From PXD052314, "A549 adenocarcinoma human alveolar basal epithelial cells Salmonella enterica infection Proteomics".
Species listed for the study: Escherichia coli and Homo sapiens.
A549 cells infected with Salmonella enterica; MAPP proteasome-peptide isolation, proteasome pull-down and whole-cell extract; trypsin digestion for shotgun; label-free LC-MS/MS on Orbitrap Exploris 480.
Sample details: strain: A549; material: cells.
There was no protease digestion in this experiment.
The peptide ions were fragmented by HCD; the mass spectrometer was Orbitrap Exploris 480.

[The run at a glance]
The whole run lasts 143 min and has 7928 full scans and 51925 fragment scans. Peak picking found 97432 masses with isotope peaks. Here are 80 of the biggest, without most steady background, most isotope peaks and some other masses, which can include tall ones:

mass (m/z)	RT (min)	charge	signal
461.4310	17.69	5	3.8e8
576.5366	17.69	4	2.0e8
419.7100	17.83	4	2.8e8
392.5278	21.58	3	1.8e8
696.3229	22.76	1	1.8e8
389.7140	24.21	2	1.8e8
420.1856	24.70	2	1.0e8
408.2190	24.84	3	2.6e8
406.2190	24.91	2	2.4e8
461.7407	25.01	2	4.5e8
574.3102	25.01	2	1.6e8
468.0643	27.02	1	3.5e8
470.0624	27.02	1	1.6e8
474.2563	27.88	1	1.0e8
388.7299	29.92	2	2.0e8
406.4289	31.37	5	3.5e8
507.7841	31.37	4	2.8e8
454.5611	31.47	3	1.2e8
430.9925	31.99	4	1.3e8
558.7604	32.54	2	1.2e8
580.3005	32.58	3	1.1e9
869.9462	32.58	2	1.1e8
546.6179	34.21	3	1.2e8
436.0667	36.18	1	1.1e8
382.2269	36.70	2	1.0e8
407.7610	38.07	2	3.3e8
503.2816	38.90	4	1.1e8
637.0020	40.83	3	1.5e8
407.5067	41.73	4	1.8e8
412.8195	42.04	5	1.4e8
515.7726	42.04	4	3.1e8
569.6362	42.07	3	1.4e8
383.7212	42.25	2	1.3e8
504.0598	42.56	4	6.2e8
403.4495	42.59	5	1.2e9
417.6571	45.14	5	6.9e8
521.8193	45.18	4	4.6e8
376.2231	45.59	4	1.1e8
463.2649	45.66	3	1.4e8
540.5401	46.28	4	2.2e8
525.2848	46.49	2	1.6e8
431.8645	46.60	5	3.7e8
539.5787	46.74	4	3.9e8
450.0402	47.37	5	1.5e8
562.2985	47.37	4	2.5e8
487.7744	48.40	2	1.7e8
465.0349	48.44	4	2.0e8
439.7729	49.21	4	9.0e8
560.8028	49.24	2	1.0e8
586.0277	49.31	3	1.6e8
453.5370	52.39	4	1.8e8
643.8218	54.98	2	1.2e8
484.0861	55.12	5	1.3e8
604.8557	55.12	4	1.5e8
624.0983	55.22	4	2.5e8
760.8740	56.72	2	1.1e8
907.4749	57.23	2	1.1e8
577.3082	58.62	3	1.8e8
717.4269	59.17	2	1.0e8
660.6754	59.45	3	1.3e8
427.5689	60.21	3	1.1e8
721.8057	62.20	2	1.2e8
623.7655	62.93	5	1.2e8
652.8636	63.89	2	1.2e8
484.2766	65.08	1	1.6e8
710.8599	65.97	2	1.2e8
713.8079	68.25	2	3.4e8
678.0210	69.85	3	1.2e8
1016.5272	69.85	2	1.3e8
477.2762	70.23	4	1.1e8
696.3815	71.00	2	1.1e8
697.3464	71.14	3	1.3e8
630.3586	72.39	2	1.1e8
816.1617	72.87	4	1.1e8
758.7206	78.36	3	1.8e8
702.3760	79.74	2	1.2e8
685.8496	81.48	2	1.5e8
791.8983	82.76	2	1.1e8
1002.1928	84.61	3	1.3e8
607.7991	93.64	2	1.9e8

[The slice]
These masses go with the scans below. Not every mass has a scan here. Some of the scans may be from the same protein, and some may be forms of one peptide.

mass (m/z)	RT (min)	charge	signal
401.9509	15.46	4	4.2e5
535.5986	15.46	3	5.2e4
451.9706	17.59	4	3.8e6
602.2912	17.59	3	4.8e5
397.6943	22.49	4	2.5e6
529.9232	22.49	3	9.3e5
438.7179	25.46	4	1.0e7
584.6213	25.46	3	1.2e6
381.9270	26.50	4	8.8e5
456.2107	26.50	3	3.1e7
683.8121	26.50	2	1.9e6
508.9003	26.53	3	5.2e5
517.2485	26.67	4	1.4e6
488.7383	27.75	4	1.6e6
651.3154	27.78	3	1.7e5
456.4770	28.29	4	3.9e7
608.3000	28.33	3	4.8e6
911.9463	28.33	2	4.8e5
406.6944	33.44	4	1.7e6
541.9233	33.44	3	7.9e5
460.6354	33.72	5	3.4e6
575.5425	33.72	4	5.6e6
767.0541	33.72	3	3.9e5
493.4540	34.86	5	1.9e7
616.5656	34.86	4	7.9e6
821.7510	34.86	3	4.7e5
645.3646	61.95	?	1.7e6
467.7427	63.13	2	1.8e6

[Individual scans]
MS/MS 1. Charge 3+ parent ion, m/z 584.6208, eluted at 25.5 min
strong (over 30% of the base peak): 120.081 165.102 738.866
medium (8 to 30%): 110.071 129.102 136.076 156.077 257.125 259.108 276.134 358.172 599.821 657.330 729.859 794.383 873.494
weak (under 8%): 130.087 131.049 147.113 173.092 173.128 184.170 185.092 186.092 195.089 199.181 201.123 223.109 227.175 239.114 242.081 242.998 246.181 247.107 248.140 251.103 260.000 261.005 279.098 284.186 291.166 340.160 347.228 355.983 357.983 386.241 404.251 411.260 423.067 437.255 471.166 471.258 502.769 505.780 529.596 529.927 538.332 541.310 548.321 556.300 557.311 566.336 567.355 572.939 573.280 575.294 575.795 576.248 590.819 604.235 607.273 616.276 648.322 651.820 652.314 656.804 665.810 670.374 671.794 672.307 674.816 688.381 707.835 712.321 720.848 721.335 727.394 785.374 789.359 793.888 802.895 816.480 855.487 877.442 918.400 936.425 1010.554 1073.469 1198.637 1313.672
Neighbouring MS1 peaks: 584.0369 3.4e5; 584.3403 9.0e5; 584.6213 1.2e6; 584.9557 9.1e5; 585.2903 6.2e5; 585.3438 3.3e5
Peptide: FQYDSTHGKFHGTVK, probability 99%
Peak annotations:
imm. F	120.08
y13 2+	738.87
b14-H2O 2+	794.38
b2	276.13
y1-H2O	129.10
y8	873.49
imm. H	110.07
y11 2+	599.82
y12 2+	657.33
y13-H2O 2+	729.86
b2-NH3	259.11
imm. Y	136.08
y9 2+	505.78
y9	1010.55
y14 2+	802.90
y6	688.38
b11-H2O 2+	665.81
y4	404.25
y5	541.31
y1	147.11
y2	246.18
y10 2+	556.30
y14-H2O 2+	793.89
internal TH	239.11
y12-H2O 2+	648.32
y1-NH3	130.09
internal TV-CO	173.13
y7	816.48
a2	248.14
y8-H2O	855.49
internal YD	279.10
internal HG	195.09
internal TV	201.12
y11-H2O 2+	590.82
y8 2+	437.26
y11	1198.64
y3	347.23
y4-H2O	386.24
b11 2+	674.82
internal YD-CO	251.10
y6-H2O	670.37
y12	1313.67

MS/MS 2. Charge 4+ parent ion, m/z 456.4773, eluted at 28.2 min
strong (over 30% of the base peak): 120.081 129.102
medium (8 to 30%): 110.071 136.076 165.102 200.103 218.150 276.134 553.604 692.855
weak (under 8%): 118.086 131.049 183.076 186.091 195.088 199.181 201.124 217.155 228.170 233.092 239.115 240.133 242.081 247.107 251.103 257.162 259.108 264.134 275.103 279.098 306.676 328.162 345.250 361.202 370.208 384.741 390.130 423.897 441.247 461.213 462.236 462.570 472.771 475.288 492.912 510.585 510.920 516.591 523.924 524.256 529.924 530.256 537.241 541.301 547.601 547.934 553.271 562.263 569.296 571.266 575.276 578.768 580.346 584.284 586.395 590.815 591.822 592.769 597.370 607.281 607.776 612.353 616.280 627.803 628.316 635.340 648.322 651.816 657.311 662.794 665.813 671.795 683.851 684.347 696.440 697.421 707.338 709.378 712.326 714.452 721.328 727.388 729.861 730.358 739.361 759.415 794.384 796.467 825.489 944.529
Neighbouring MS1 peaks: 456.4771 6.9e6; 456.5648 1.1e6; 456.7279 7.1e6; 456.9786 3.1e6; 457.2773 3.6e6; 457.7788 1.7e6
Compared with scan 1, the neutral mass is about 71.04 Da heavier. Shared peaks include that scan's b2. Moved by the same mass: scan 1's y1 to 218.15 (y2 here), y4 to 475.29 (y5 here), y5 to 612.35 (y6 here), y6 to 759.42 (y7 here), y8 to 944.53 (y9 here).
Peptide: FQYDSTHGKFHGTVKA, probability 99%
Peak annotations:
imm. F	120.08
imm. Y	136.08
imm. H	110.07
y13 2+	692.86
y2	218.15
b2	276.13
y14 3+	516.59
y10 2+	541.30
b2-NH3	259.11
y12 2+	635.34
y5	475.29
internal YD-CO	251.10
internal YD	279.10
y9	944.53
y13 3+ 13C	462.57
y13 3+	462.24
y11 2+	591.82
y12 3+	423.90
y9 2+	472.77
y2-NH3	201.12
y6 2+	306.68
y6	612.35
y7	759.42
y13-NH3 2+	684.35
y10 3+	361.20
internal TH	239.12
internal HG	195.09
internal VK	228.17
y13-H2O 2+	683.85
Likely co-fragmented peptide: AQQIQKVV (2+, m/z 457.28): y1 118.09, b2 200.10, y2 217.16, b3 328.16, y3 345.25, b4 441.25, y5 586.40, y6 714.45, b7 796.47

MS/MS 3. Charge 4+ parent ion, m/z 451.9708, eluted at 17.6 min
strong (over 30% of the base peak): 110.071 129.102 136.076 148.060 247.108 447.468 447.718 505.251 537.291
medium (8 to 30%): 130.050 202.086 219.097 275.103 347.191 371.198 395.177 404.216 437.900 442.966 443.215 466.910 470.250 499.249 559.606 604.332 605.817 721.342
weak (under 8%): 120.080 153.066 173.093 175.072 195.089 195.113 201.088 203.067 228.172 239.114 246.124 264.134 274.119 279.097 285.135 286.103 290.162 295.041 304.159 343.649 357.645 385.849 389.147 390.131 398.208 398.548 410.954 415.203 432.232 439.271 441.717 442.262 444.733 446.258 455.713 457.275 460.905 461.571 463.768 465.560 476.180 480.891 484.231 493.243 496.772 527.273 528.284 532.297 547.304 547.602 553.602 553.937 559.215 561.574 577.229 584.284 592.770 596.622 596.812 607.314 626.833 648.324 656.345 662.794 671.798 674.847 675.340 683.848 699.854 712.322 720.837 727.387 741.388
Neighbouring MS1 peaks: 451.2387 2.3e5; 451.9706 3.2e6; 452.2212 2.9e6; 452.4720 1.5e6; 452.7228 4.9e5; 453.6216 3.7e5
Peptide: QYDSTHGKFHGTVKAE, probability 99%
Peak annotations:
imm. Y	136.08
y14 3+	505.25
imm. H	110.07
y1	148.06
precursor-NH3 4+	447.72
precursor-H2O 4+	447.47
y10 2+	537.29
y13 3+	466.91
y2	219.10
y6	604.33
y11 3+	404.22
y11 2+	605.82
y3	347.19
b2-NH3	275.10
internal HGKF	470.25
y12 3+	437.90
y7 2+	371.20
y15 3+	559.61
y1-H2O	130.05
y4	446.26
b3-H2O	389.15
internal VK	228.17
y7	741.39
b2-H2O	274.12
internal DS-CO	175.07
a2	264.13
internal DS	203.07
y8 2+	444.73
y5	547.30
y10-H2O 2+	528.28
y11-H2O 2+	596.81
b3-NH3	390.13
b5-H2O	577.23
b6-H2O 2+	357.65
b4-H2O	476.18
imm. F	120.08
y13 2+	699.85
internal HG	195.09
y12 2+	656.35
b12-NH3 2+	671.80
y2-H2O	201.09
internal YD	279.10
internal TH	239.11
internal FH	285.14
b13-H2O 2+	720.84

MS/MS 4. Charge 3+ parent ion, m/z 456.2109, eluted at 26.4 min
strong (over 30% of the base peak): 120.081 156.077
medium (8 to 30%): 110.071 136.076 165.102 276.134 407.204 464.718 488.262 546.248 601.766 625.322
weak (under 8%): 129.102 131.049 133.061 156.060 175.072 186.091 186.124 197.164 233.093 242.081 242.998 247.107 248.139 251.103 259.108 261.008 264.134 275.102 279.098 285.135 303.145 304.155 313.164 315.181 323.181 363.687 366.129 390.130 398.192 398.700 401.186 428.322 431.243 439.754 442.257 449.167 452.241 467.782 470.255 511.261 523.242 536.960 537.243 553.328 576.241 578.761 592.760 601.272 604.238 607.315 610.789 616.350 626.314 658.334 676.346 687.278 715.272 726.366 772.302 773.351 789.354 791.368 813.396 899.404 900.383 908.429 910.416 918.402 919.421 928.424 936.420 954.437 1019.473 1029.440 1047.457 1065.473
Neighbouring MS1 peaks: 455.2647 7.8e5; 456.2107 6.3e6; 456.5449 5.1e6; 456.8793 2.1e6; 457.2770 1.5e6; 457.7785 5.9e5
Compared with scan 1, this peptide measures about 385.23 Da lighter. Recurring here: scan 1's b2. Moved by the same mass: scan 1's y5 to 156.08 (y1 here), y6 to 303.15 (y2 here), y7 to 431.24 (y3 here), y8 to 488.26 (y4 here), y9 to 625.32 (y5 here).
Peptide: FQYDSTHGKFH, probability 99%
Peak annotations:
imm. F	120.08
y1	156.08
imm. H	110.07
y10-NH3 2+	601.77
y9 2+	546.25
y4	488.26
imm. Y	136.08
y5	625.32
y7 2+	407.20
b2	276.13
y8 2+	464.72
y2	303.15
y8	928.42
y5 2+	313.16
b2-NH3	259.11
y7	813.40
y10-H2O 2+	601.27
internal YD	279.10
y9-H2O 2+	537.24
y6 2+	363.69
y6	726.37
internal HGK	323.18
internal YD-CO	251.10
b9-NH3	1047.46
internal YDS	366.13
y3	431.24
internal GK	186.12
y2-H2O	285.14
a2	248.14
y8-H2O	910.42

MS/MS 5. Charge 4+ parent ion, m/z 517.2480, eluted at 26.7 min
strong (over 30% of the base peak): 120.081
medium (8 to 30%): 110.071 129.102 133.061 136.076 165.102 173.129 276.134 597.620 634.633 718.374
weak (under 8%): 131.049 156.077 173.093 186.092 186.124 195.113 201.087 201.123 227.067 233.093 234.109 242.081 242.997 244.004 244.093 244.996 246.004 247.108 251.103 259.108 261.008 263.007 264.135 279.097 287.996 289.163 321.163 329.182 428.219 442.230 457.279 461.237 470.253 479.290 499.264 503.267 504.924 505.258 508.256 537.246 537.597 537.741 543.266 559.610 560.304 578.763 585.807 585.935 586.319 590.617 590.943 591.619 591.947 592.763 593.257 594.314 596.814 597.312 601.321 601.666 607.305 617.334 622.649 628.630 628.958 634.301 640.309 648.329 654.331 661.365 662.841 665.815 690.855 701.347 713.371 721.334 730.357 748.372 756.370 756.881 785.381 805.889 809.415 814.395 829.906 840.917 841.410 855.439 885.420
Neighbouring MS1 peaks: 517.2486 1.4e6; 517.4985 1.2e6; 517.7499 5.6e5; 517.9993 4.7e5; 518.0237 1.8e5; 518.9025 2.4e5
Relative to scan 2, the neutral mass is about 243.08 Da heavier. Recurring here: scan 2's b2. Moved by the same mass, divided by the ion's charge: scan 2's y2 to 461.24 (y4 here), y5 to 718.37 (y7 here), y6 to 855.44 (y8 here), y6 2+ to 428.22 (y8 2+ here), y9 2+ to 594.31 (y11 2+ here).
Peptide: FQYDSTHGKFHGTVKAEN, probability 99%
Peak annotations:
imm. F	120.08
imm. Y	136.08
y16 3+	597.62
imm. H	110.07
internal TV-CO	173.13
y7	718.37
y1	133.06
b2	276.13
y11 2+	594.31
b2-NH3	259.11
y12 2+	662.84
y14 2+	756.88
internal TV	201.12
y14 3+ 13C	505.26
y15 2+	814.40
y15 3+	543.27
y14 3+	504.92
y14-NH3 2+	748.37
internal YD	279.10
y8 2+	428.22
y4	461.24
y12 3+	442.23
y2-H2O	244.09
internal YD-CO	251.10
y8	855.44
y13 2+	713.37
internal KAE	329.18
internal HGKF	470.25
y15-NH3 2+	805.89
internal GK	186.12
internal AE	201.09
y5	560.30
y7-NH3	701.35
y12-NH3 2+	654.33
internal AE-CO	173.09
y17 3+	640.31

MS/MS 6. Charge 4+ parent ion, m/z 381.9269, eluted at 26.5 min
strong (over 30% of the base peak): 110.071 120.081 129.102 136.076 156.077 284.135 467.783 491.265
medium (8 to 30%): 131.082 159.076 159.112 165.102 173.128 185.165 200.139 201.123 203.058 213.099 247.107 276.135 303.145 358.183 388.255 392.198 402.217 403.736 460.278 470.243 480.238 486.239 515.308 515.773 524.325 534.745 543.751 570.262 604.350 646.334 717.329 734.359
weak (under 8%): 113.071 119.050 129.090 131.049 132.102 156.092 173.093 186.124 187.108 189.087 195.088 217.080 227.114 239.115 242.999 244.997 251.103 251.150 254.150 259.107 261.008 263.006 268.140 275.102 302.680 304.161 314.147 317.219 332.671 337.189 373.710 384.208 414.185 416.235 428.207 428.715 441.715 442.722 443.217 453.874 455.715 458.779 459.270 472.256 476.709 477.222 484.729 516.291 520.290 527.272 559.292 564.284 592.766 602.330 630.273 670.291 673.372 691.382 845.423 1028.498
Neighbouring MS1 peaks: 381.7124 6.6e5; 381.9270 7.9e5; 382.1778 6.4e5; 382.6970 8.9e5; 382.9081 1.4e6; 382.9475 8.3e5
Relative to scan 4, this peptide measures about 158.07 Da heavier. The peaks in common include that scan's b2. Moved by the same mass, divided by the ion's charge: scan 4's y1 to 314.15 (y3 here), y4 to 646.33 (y6 here), y5 2+ to 392.20 (y7 2+ here), y6 2+ to 442.72 (y8 2+ here), y7 2+ to 486.24 (y9 2+ here).
Peptide: FQYDSTHGKFHGT, probability 99%
Peak annotations:
imm. F	120.08
imm. Y	136.08
imm. H	110.07
y2-H2O	159.08
y10 2+	543.75
y9 2+	486.24
y7 2+	392.20
y6	646.33
b2	276.14
y10-H2O 2+	534.75
y8 2+	442.72
b2-NH3	259.11
y3	314.15
Likely co-fragmented peptide: SRNPDFKGGVSVAGH (4+, m/z 382.70): y1 156.08, y2 213.10, y3 284.14, b3 358.18, b5 570.26, b6 717.33, b7 845.42

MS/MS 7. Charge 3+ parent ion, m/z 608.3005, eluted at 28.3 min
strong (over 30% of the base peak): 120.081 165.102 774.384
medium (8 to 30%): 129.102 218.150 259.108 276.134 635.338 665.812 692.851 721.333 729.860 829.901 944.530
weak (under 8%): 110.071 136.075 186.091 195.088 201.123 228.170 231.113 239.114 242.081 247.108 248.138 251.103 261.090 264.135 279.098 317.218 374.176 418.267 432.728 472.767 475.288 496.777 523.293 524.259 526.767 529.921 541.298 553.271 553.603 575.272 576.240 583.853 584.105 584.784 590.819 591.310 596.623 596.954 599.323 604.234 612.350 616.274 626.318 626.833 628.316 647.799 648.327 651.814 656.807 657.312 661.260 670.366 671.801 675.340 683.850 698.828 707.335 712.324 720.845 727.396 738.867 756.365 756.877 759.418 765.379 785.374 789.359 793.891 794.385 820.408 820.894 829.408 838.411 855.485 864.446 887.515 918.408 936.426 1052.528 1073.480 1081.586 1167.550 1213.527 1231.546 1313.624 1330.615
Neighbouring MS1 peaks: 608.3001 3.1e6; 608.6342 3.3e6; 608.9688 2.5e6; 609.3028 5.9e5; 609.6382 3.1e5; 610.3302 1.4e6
Same neutral mass as scan 2, at another charge and at about the same time. Shared peaks include that scan's y5, y6, y7, y9, y9 2+, y10 2+, y12 2+ and y13 2+.
Peptide: FQYDSTHGKFHGTVKA, probability 99%
Peak annotations:
imm. F	120.08
y14 2+	774.38
b2	276.13
y2	218.15
y15-NH3 2+	829.90
b2-NH3	259.11
y9	944.53
y12 2+	635.34
y13 2+	692.85
imm. H	110.07
y14-H2O 2+	765.38
y10 2+	541.30
y6	612.35
y5	475.29
y15 2+	838.41
y7	759.42
y10	1081.59
imm. Y	136.08
y2-NH3	201.12
internal VK	228.17
internal YD	279.10
y15-H2O 2+	829.41
a2	248.14
y3	317.22
y8	887.52
internal YD-CO	251.10
internal HG	195.09
y13-H2O 2+	683.85
y4	418.27
y9 2+	472.77
internal TH	239.11

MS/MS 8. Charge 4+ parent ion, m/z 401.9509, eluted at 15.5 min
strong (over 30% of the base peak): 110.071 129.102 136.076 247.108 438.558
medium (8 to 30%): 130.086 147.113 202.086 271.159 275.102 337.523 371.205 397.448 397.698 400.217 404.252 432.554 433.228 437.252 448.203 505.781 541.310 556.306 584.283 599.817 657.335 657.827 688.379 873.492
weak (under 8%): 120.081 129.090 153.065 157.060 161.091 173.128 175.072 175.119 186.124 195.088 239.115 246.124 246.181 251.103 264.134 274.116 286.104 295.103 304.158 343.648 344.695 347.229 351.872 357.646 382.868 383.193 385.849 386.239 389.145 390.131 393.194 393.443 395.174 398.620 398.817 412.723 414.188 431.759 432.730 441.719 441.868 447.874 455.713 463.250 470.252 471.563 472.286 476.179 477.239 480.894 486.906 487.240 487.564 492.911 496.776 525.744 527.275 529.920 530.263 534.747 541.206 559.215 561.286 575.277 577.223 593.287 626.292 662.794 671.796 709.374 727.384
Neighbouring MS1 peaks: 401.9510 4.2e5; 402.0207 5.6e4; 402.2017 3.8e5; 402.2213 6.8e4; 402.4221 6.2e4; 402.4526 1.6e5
Against scan 1, this peptide measures about 147.07 Da lighter. Recurring here: scan 1's y5, y6, y8, y8 2+, y9 2+, y10 2+, y11 2+ and y12 2+.
Peptide: QYDSTHGKFHGTVK, probability 99%
Peak annotations:
imm. Y	136.08
y1-H2O	129.10
y12 3+	438.56
imm. H	110.07
precursor-NH3 4+	397.70
y9 2+	505.78
precursor-H2O 4+	397.45
y1	147.11
y1-NH3	130.09
y8 2+	437.25
y11 3+	400.22
y4	404.25
y9 3+	337.52
y12 2+	657.34
b2-NH3	275.10
y10 3+	371.21
y5	541.31
y6	688.38
y8	873.49
y10 2+	556.31
y11 2+	599.82
y5 2+	271.16
internal HGKF	470.25
y2	246.18
y13 3+	492.91
internal HG	195.09
b3-H2O	389.15
y4-H2O	386.24
a2	264.13
b3-NH3	390.13
internal TH	239.12
b12-NH3 2+	671.80
y9-H2O 2+	496.78
b5-H2O	577.22
b4-H2O	476.18
internal GK	186.12
b2-H2O	274.12
y3	347.23
imm. F	120.08
y6 2+	344.70
b6-H2O 2+	357.65

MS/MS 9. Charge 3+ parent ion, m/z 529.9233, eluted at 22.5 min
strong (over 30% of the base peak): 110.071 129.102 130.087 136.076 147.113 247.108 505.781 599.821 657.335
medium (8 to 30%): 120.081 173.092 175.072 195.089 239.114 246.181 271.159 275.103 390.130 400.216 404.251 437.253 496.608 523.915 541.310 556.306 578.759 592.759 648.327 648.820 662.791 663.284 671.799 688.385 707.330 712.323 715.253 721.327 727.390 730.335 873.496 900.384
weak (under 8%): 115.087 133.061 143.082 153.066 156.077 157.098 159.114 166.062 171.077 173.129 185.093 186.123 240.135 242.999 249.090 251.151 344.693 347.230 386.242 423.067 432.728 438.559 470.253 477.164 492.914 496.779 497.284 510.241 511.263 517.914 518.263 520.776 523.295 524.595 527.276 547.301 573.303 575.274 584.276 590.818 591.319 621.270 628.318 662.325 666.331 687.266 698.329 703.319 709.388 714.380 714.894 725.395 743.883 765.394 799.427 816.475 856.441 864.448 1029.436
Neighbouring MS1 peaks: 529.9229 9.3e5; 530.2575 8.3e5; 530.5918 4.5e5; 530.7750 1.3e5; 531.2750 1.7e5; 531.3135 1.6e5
Compared with scan 8, this peptide measures about 17.03 Da lighter. Shared peaks include that scan's y8 2+, y9 2+, y10 2+, y11 2+, y11 3+, y12 2+, y12 3+ and y13 3+.
Peptide: (-17.03)-QYDSTHGKFHGTVK, probability 99%
Peak annotations:
a2	247.11
y1-H2O	129.10
imm. H	110.07
y12 2+	657.34
imm. Y	136.08
y9 2+	505.78
y1-NH3	130.09
y1	147.11
y11 2+	599.82
b2	275.10
y8	873.50
b3	390.13
y4	404.25
y10 2+	556.31
b13 2+	721.33
y11 3+	400.22
b12 2+	671.80
y8 2+	437.25
y5	541.31
y6	688.39
precursor-H2O 3+	523.92
b12-H2O 2+	662.79
imm. F	120.08
y5 2+	271.16
y12-NH3 2+	648.82
y12-H2O 2+	648.33
b13-H2O 2+	712.32
b10 2+	592.76
b12-NH3 2+	663.28
internal TH	239.11
b8	900.38
y2	246.18
internal HG	195.09
y12 3+	438.56
internal HGKF	470.25
y10-H2O 2+	547.30
y6 2+	344.69
internal GK	186.12
y4-H2O	386.24
y11-H2O 2+ 13C	591.32
b9-H2O	1029.44
y11-H2O 2+	590.82
y5-H2O	523.30
b11 2+	621.27
y9-H2O 2+	496.78
y3	347.23
b4	477.16
y7	816.48
y13 3+	492.91

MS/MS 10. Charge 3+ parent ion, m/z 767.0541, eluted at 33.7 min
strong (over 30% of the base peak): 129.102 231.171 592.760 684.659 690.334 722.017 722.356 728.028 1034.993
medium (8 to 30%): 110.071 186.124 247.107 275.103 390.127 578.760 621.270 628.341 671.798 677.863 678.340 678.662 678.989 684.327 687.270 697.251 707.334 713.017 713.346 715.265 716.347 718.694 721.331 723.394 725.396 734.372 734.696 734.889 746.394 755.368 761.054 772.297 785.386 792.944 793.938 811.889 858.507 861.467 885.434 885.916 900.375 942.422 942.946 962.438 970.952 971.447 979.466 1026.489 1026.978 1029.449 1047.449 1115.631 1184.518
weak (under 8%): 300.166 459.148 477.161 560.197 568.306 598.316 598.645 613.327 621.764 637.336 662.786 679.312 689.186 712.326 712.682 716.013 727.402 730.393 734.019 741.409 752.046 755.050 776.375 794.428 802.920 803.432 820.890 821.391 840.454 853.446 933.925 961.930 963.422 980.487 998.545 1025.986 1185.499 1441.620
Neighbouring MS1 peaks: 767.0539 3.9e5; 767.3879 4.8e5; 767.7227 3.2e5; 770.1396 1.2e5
Compared with scan 9, the neutral mass is about 711.39 Da heavier. Shared peaks include that scan's b2, b3, b4, b8, b10 2+, b11 2+, b12 2+ and b13 2+. Shifted by that mass, divided by the ion's charge: scan 9's y1 to 858.51 (y8 here), y4 to 1115.63 (y11 here), y8 2+ to 792.94 (y15 2+ here), y9 2+ to 861.47 (y16 2+ here).
Peptide: (-17.03)-QYDSTHGKFHGTVKAENGKLV, probability 99%
Peak annotations:
b19 2+	1034.99
y2	231.17
b10 2+	592.76
b18 2+ 13C	971.45
imm. H	110.07
b18 2+	970.95
b6	715.27
precursor-H2O 3+	761.05
b19-NH3 2+	1026.49
b17 2+	942.42
b12 2+	671.80
b13 2+	721.33
b18-NH3 2+	962.44
a6	687.27
b8	900.38
b3	390.13
b9-H2O	1029.45
b14 2+	785.39
y15 2+	792.94
b10	1184.52
a2	247.11
b9	1047.45
y8	858.51
b2	275.10
y11	1115.63
b7	772.30
b15-H2O 2+	811.89
b11 2+	621.27
b6-H2O	697.25
y16 2+	861.47
b13-H2O 2+	712.33
b12-H2O 2+	662.79
b19-H2O 2+	1025.99
b18-H2O 2+	961.93
b15 2+ 13C	821.39
b5-H2O	560.20
b17-NH3 2+	933.93
b14-H2O 2+	776.38
b15 2+	820.89
b4-H2O	459.15
internal NGK	300.17
b4	477.16

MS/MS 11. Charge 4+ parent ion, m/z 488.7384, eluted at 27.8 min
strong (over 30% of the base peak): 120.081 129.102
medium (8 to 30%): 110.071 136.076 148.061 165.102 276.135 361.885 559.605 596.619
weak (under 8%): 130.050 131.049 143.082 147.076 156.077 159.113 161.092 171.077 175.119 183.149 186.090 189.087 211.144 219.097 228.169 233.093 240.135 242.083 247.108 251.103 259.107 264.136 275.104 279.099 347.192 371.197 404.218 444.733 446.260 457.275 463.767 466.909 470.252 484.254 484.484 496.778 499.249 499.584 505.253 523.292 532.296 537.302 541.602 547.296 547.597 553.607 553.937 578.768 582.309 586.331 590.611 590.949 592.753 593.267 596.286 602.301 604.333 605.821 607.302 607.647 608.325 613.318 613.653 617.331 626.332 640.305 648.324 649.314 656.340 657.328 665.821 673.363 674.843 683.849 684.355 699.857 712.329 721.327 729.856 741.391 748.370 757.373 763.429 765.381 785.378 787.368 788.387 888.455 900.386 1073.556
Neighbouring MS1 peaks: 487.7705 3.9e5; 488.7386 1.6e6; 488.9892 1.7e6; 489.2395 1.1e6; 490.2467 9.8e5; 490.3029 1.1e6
Relative to scan 5, the neutral mass is about 114.04 Da lighter. The peaks in common include that scan's b2. Moved by the same mass, divided by the ion's charge: that scan's y4 to 347.19 (y3 here), y5 to 446.26 (y4 here), y7 to 604.33 (y6 here), y8 to 741.39 (y7 here), y8 2+ to 371.20 (y7 2+ here).
Peptide: FQYDSTHGKFHGTVKAE, probability 99%
Peak annotations:
imm. F	120.08
imm. Y	136.08
y15 3+	559.61
y1	148.06
imm. H	110.07
b2	276.14
y11 2+	605.82
y2	219.10
y6	604.33
y13 3+	466.91
y14 2+	757.37
internal YD	279.10
y13 2+	699.86
y14 3+	505.25
b2-NH3	259.11
y3	347.19
y1-H2O	130.05
y7 2+	371.20
internal YD-CO	251.10
y12 2+	656.34
y11 3+	404.22
y7	741.39
internal VK	228.17
internal HGKF	470.25
internal ST-CO	161.09
b16 3+	602.30
internal ST	189.09
y10	1073.56
y8	888.46
y14-H2O 2+	748.37
y4	446.26
internal ST-H2O	171.08
precursor-NH3 4+	484.48
y8 2+	444.73

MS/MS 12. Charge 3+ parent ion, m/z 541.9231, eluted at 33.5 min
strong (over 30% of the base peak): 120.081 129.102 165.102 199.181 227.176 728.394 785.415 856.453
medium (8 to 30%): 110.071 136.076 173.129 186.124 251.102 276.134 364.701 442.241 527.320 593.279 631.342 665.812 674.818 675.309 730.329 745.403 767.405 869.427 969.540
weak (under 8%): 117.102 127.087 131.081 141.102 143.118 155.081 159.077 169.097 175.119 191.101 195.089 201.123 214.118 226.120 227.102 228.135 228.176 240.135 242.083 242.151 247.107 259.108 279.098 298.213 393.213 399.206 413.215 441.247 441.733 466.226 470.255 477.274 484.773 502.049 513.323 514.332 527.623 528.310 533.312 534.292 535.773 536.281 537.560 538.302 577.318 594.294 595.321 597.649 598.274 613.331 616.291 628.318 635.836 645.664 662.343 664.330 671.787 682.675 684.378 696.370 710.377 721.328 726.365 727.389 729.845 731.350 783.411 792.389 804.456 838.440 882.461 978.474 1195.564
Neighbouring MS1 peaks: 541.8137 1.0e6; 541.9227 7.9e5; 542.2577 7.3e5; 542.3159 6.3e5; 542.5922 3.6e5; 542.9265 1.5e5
Against scan 6, the neutral mass is about 99.07 Da heavier. Shared peaks include that scan's b2. Shifted by that mass, divided by the ion's charge: that scan's y3 to 413.22 (y4 here), y6 to 745.40 (y7 here), y7 2+ to 441.73 (y8 2+ here), y9 2+ to 535.77 (y10 2+ here), y10 2+ to 593.28 (y11 2+ here).
Peptide: FQYDSTHGKFHGTV, probability 99%
Peak annotations:
imm. F	120.08
imm. H	110.07
imm. Y	136.08
y13-NH3 2+	730.33
b2	276.13
y7	745.40
y11 2+	593.28
y8	882.46
b2-NH3	259.11
y8 2+	441.73
y10 2+	535.77
y2-H2O	201.12
y4	413.22
y7-H2O	727.39
y13-H2O 2+	729.85
internal HGKF	470.26

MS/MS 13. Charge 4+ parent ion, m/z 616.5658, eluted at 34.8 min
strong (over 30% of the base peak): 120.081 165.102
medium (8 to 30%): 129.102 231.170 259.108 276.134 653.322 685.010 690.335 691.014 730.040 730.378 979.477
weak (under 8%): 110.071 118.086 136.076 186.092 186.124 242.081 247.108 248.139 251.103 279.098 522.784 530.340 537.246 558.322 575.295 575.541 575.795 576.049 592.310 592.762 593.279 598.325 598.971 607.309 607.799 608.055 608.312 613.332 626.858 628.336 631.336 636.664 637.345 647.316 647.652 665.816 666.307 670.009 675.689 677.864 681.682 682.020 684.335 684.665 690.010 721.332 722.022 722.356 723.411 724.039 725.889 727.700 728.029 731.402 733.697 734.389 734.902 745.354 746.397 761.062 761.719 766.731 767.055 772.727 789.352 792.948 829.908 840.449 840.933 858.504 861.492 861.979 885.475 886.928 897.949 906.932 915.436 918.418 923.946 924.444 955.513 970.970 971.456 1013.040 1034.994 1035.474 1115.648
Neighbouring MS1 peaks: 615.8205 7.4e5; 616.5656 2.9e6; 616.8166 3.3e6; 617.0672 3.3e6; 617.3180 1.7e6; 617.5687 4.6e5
Compared with scan 5, the neutral mass is about 397.27 Da heavier. Shared peaks include that scan's b2. Shifted by that mass, divided by the ion's charge: that scan's y1 to 530.34 (y5 here), y4 to 858.50 (y8 here), y7 to 1115.65 (y11 here), y8 2+ to 626.86 (y12 2+ here), y11 2+ to 792.95 (y15 2+ here).
Peptide: FQYDSTHGKFHGTVKAENGKLV, probability 99%
Peak annotations:
imm. F	120.08
b2	276.13
y20 3+ 13C	730.38
y20 3+	730.04
y2	231.17
b2-NH3	259.11
imm. Y	136.08
imm. H	110.07
y19 3+	675.69
y18 3+	637.35
y8	858.50
y15 2+	792.95
y11	1115.65
y1	118.09
a2	248.14
y16 2+	861.49
y11 2+	558.32
y18 2+	955.51
y5	530.34
y19 2+	1013.04
y12 2+	626.86
y21 3+	772.73

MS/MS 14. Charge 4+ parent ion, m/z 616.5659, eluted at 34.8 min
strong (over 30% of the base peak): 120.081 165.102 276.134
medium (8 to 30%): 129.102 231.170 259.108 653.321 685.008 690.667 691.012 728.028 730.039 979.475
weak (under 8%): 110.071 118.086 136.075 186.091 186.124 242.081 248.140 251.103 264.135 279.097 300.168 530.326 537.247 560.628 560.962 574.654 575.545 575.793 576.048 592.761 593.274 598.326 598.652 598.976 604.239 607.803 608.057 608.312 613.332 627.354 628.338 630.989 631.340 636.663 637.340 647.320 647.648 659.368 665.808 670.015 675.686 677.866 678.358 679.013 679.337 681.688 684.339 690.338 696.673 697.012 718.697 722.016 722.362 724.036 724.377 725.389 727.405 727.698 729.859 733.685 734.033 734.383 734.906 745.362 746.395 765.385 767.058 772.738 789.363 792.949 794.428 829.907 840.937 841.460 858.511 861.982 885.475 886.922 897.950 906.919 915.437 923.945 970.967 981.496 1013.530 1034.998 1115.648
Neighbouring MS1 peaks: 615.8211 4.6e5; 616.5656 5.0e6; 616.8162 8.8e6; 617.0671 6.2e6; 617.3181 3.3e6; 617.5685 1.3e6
The same precursor as scan 13 and at about the same time. Shared peaks include scan 13's y5, y8, y11, y15 2+, y18 3+, y19 3+, y20 3+ and y21 3+.
Peptide: FQYDSTHGKFHGTVKAENGKLV, probability 99%
Peak annotations:
imm. F	120.08
b2	276.13
y20 3+	730.04
y2	231.17
b2-NH3	259.11
imm. Y	136.08
y19 3+	675.69
imm. H	110.07
y8	858.51
y18 3+	637.34
y15 2+	792.95
y1	118.09
b11-H2O 2+	665.81
y11	1115.65
a2	248.14
y21 3+	772.74
internal NGK	300.17
y16 3+	574.65
y5	530.33
y6	659.37

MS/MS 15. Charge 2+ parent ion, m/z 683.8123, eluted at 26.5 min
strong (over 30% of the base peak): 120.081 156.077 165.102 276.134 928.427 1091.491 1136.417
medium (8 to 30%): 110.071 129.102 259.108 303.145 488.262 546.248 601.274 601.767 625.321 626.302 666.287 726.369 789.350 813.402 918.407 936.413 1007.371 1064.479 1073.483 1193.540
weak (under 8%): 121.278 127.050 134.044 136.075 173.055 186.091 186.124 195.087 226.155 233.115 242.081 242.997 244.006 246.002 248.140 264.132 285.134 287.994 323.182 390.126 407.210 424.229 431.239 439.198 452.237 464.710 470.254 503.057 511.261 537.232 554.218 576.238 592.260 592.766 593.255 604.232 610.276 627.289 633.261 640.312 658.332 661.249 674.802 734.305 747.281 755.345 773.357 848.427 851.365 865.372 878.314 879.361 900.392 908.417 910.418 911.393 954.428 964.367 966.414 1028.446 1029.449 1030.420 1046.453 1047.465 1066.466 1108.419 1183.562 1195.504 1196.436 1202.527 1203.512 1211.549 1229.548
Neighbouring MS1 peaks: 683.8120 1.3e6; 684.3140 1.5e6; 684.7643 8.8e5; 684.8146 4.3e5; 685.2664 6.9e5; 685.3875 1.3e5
Same neutral mass as scan 4, in a different charge state and at about the same time. The peaks in common include that scan's y2, y3, y4, y5, y6, y7, y8 and y9 2+.
Peptide: FQYDSTHGKFH, probability 99%
Peak annotations:
imm. F	120.08
y9	1091.49
y1	156.08
b2	276.13
y8	928.43
imm. H	110.07
y4	488.26
y7	813.40
y10-NH3 2+	601.77
b2-NH3	259.11
y5	625.32
y2	303.15
y9 2+	546.25
b9	1064.48
b10-H2O	1193.54
y10-H2O 2+	601.27
y6	726.37
y9-H2O	1073.48
b10	1211.55
internal HGK	323.18
imm. Y	136.08
y10 2+	610.28
y10-NH3	1202.53
y3	431.24
a2	248.14
y2-H2O	285.13
precursor-H2O 2+	674.80
y8-H2O	910.42
y4-H2O	470.25
a7	851.37
b7	879.36
b3	439.20
internal HG	195.09
internal GK	186.12
y8-NH3	911.39
internal THGK	424.23

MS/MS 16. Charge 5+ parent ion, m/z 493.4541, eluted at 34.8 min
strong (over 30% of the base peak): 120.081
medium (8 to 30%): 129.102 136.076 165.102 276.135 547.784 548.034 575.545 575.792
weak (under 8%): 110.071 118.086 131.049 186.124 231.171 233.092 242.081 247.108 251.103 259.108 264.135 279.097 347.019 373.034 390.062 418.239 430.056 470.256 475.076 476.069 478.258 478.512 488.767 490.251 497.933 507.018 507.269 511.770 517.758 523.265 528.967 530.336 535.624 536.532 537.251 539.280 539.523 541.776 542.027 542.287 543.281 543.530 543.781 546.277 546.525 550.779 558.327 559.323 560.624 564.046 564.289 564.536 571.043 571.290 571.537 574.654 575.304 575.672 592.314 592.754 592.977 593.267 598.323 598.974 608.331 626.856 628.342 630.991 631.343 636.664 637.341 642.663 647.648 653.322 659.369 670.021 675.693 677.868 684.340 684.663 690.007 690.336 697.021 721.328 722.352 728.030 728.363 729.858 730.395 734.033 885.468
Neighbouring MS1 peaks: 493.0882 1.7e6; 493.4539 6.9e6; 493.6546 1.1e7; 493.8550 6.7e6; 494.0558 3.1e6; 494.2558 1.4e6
Same neutral mass as scan 13, at another charge and at about the same time. Recurring here: that scan's b2, y1, y2, y5, y11 2+, y12 2+, y18 3+ and y19 3+.
Peptide: FQYDSTHGKFHGTVKAENGKLV, probability 99%
Peak annotations:
imm. F	120.08
imm. Y	136.08
b2	276.14
y1	118.09
b2-NH3	259.11
y2	231.17
y19 3+	675.69
imm. H	110.07
y18 3+	637.34
y16 3+	574.65
y11 2+	558.33
y15 3+	528.97
y5	530.34
y17 3+	608.33
y12 3+	418.24
y6	659.37
y12 2+	626.86

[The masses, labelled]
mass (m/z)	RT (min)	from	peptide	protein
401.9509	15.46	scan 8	QYDSTHGKFHGTVK	GAPDH
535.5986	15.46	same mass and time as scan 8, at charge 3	QYDSTHGKFHGTVK	GAPDH
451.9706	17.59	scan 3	QYDSTHGKFHGTVKAE	GAPDH
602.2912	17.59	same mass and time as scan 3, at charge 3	QYDSTHGKFHGTVKAE	GAPDH
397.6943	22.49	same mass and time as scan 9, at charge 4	(-17.03)-QYDSTHGKFHGTVK	GAPDH
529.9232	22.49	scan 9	(-17.03)-QYDSTHGKFHGTVK	GAPDH
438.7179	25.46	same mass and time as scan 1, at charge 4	FQYDSTHGKFHGTVK	GAPDH
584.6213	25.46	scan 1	FQYDSTHGKFHGTVK	GAPDH
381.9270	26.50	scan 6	FQYDSTHGKFHGT	GAPDH
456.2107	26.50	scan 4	FQYDSTHGKFH	GAPDH
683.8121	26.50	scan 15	FQYDSTHGKFH	GAPDH
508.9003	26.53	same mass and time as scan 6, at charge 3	FQYDSTHGKFHGT	GAPDH
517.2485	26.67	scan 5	FQYDSTHGKFHGTVKAEN	GAPDH
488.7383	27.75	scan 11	FQYDSTHGKFHGTVKAE	GAPDH
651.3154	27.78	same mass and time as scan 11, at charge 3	FQYDSTHGKFHGTVKAE	GAPDH
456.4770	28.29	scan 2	FQYDSTHGKFHGTVKA	GAPDH
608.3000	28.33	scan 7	FQYDSTHGKFHGTVKA	GAPDH
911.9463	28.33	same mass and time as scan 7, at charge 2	FQYDSTHGKFHGTVKA	GAPDH
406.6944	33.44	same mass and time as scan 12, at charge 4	FQYDSTHGKFHGTV	GAPDH
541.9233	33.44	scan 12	FQYDSTHGKFHGTV	GAPDH
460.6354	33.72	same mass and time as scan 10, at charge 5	(-17.03)-QYDSTHGKFHGTVKAENGKLV	GAPDH
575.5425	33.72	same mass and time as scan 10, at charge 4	(-17.03)-QYDSTHGKFHGTVKAENGKLV	GAPDH
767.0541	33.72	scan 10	(-17.03)-QYDSTHGKFHGTVKAENGKLV	GAPDH
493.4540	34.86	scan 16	FQYDSTHGKFHGTVKAENGKLV	GAPDH
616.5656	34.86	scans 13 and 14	FQYDSTHGKFHGTVKAENGKLV	GAPDH
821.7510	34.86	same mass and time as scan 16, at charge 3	FQYDSTHGKFHGTVKAENGKLV	GAPDH
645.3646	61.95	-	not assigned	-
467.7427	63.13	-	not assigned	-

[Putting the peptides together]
- Scans 1, 2, 3, 4, 5, 6, 7, 8, 9, 10, 11, 12, 13, 14, 15 and 16: 11 peptides of Glyceraldehyde-3-phosphate dehydrogenase (GAPDH, P04406). These scans cover residues 47-68 of its 335 residues.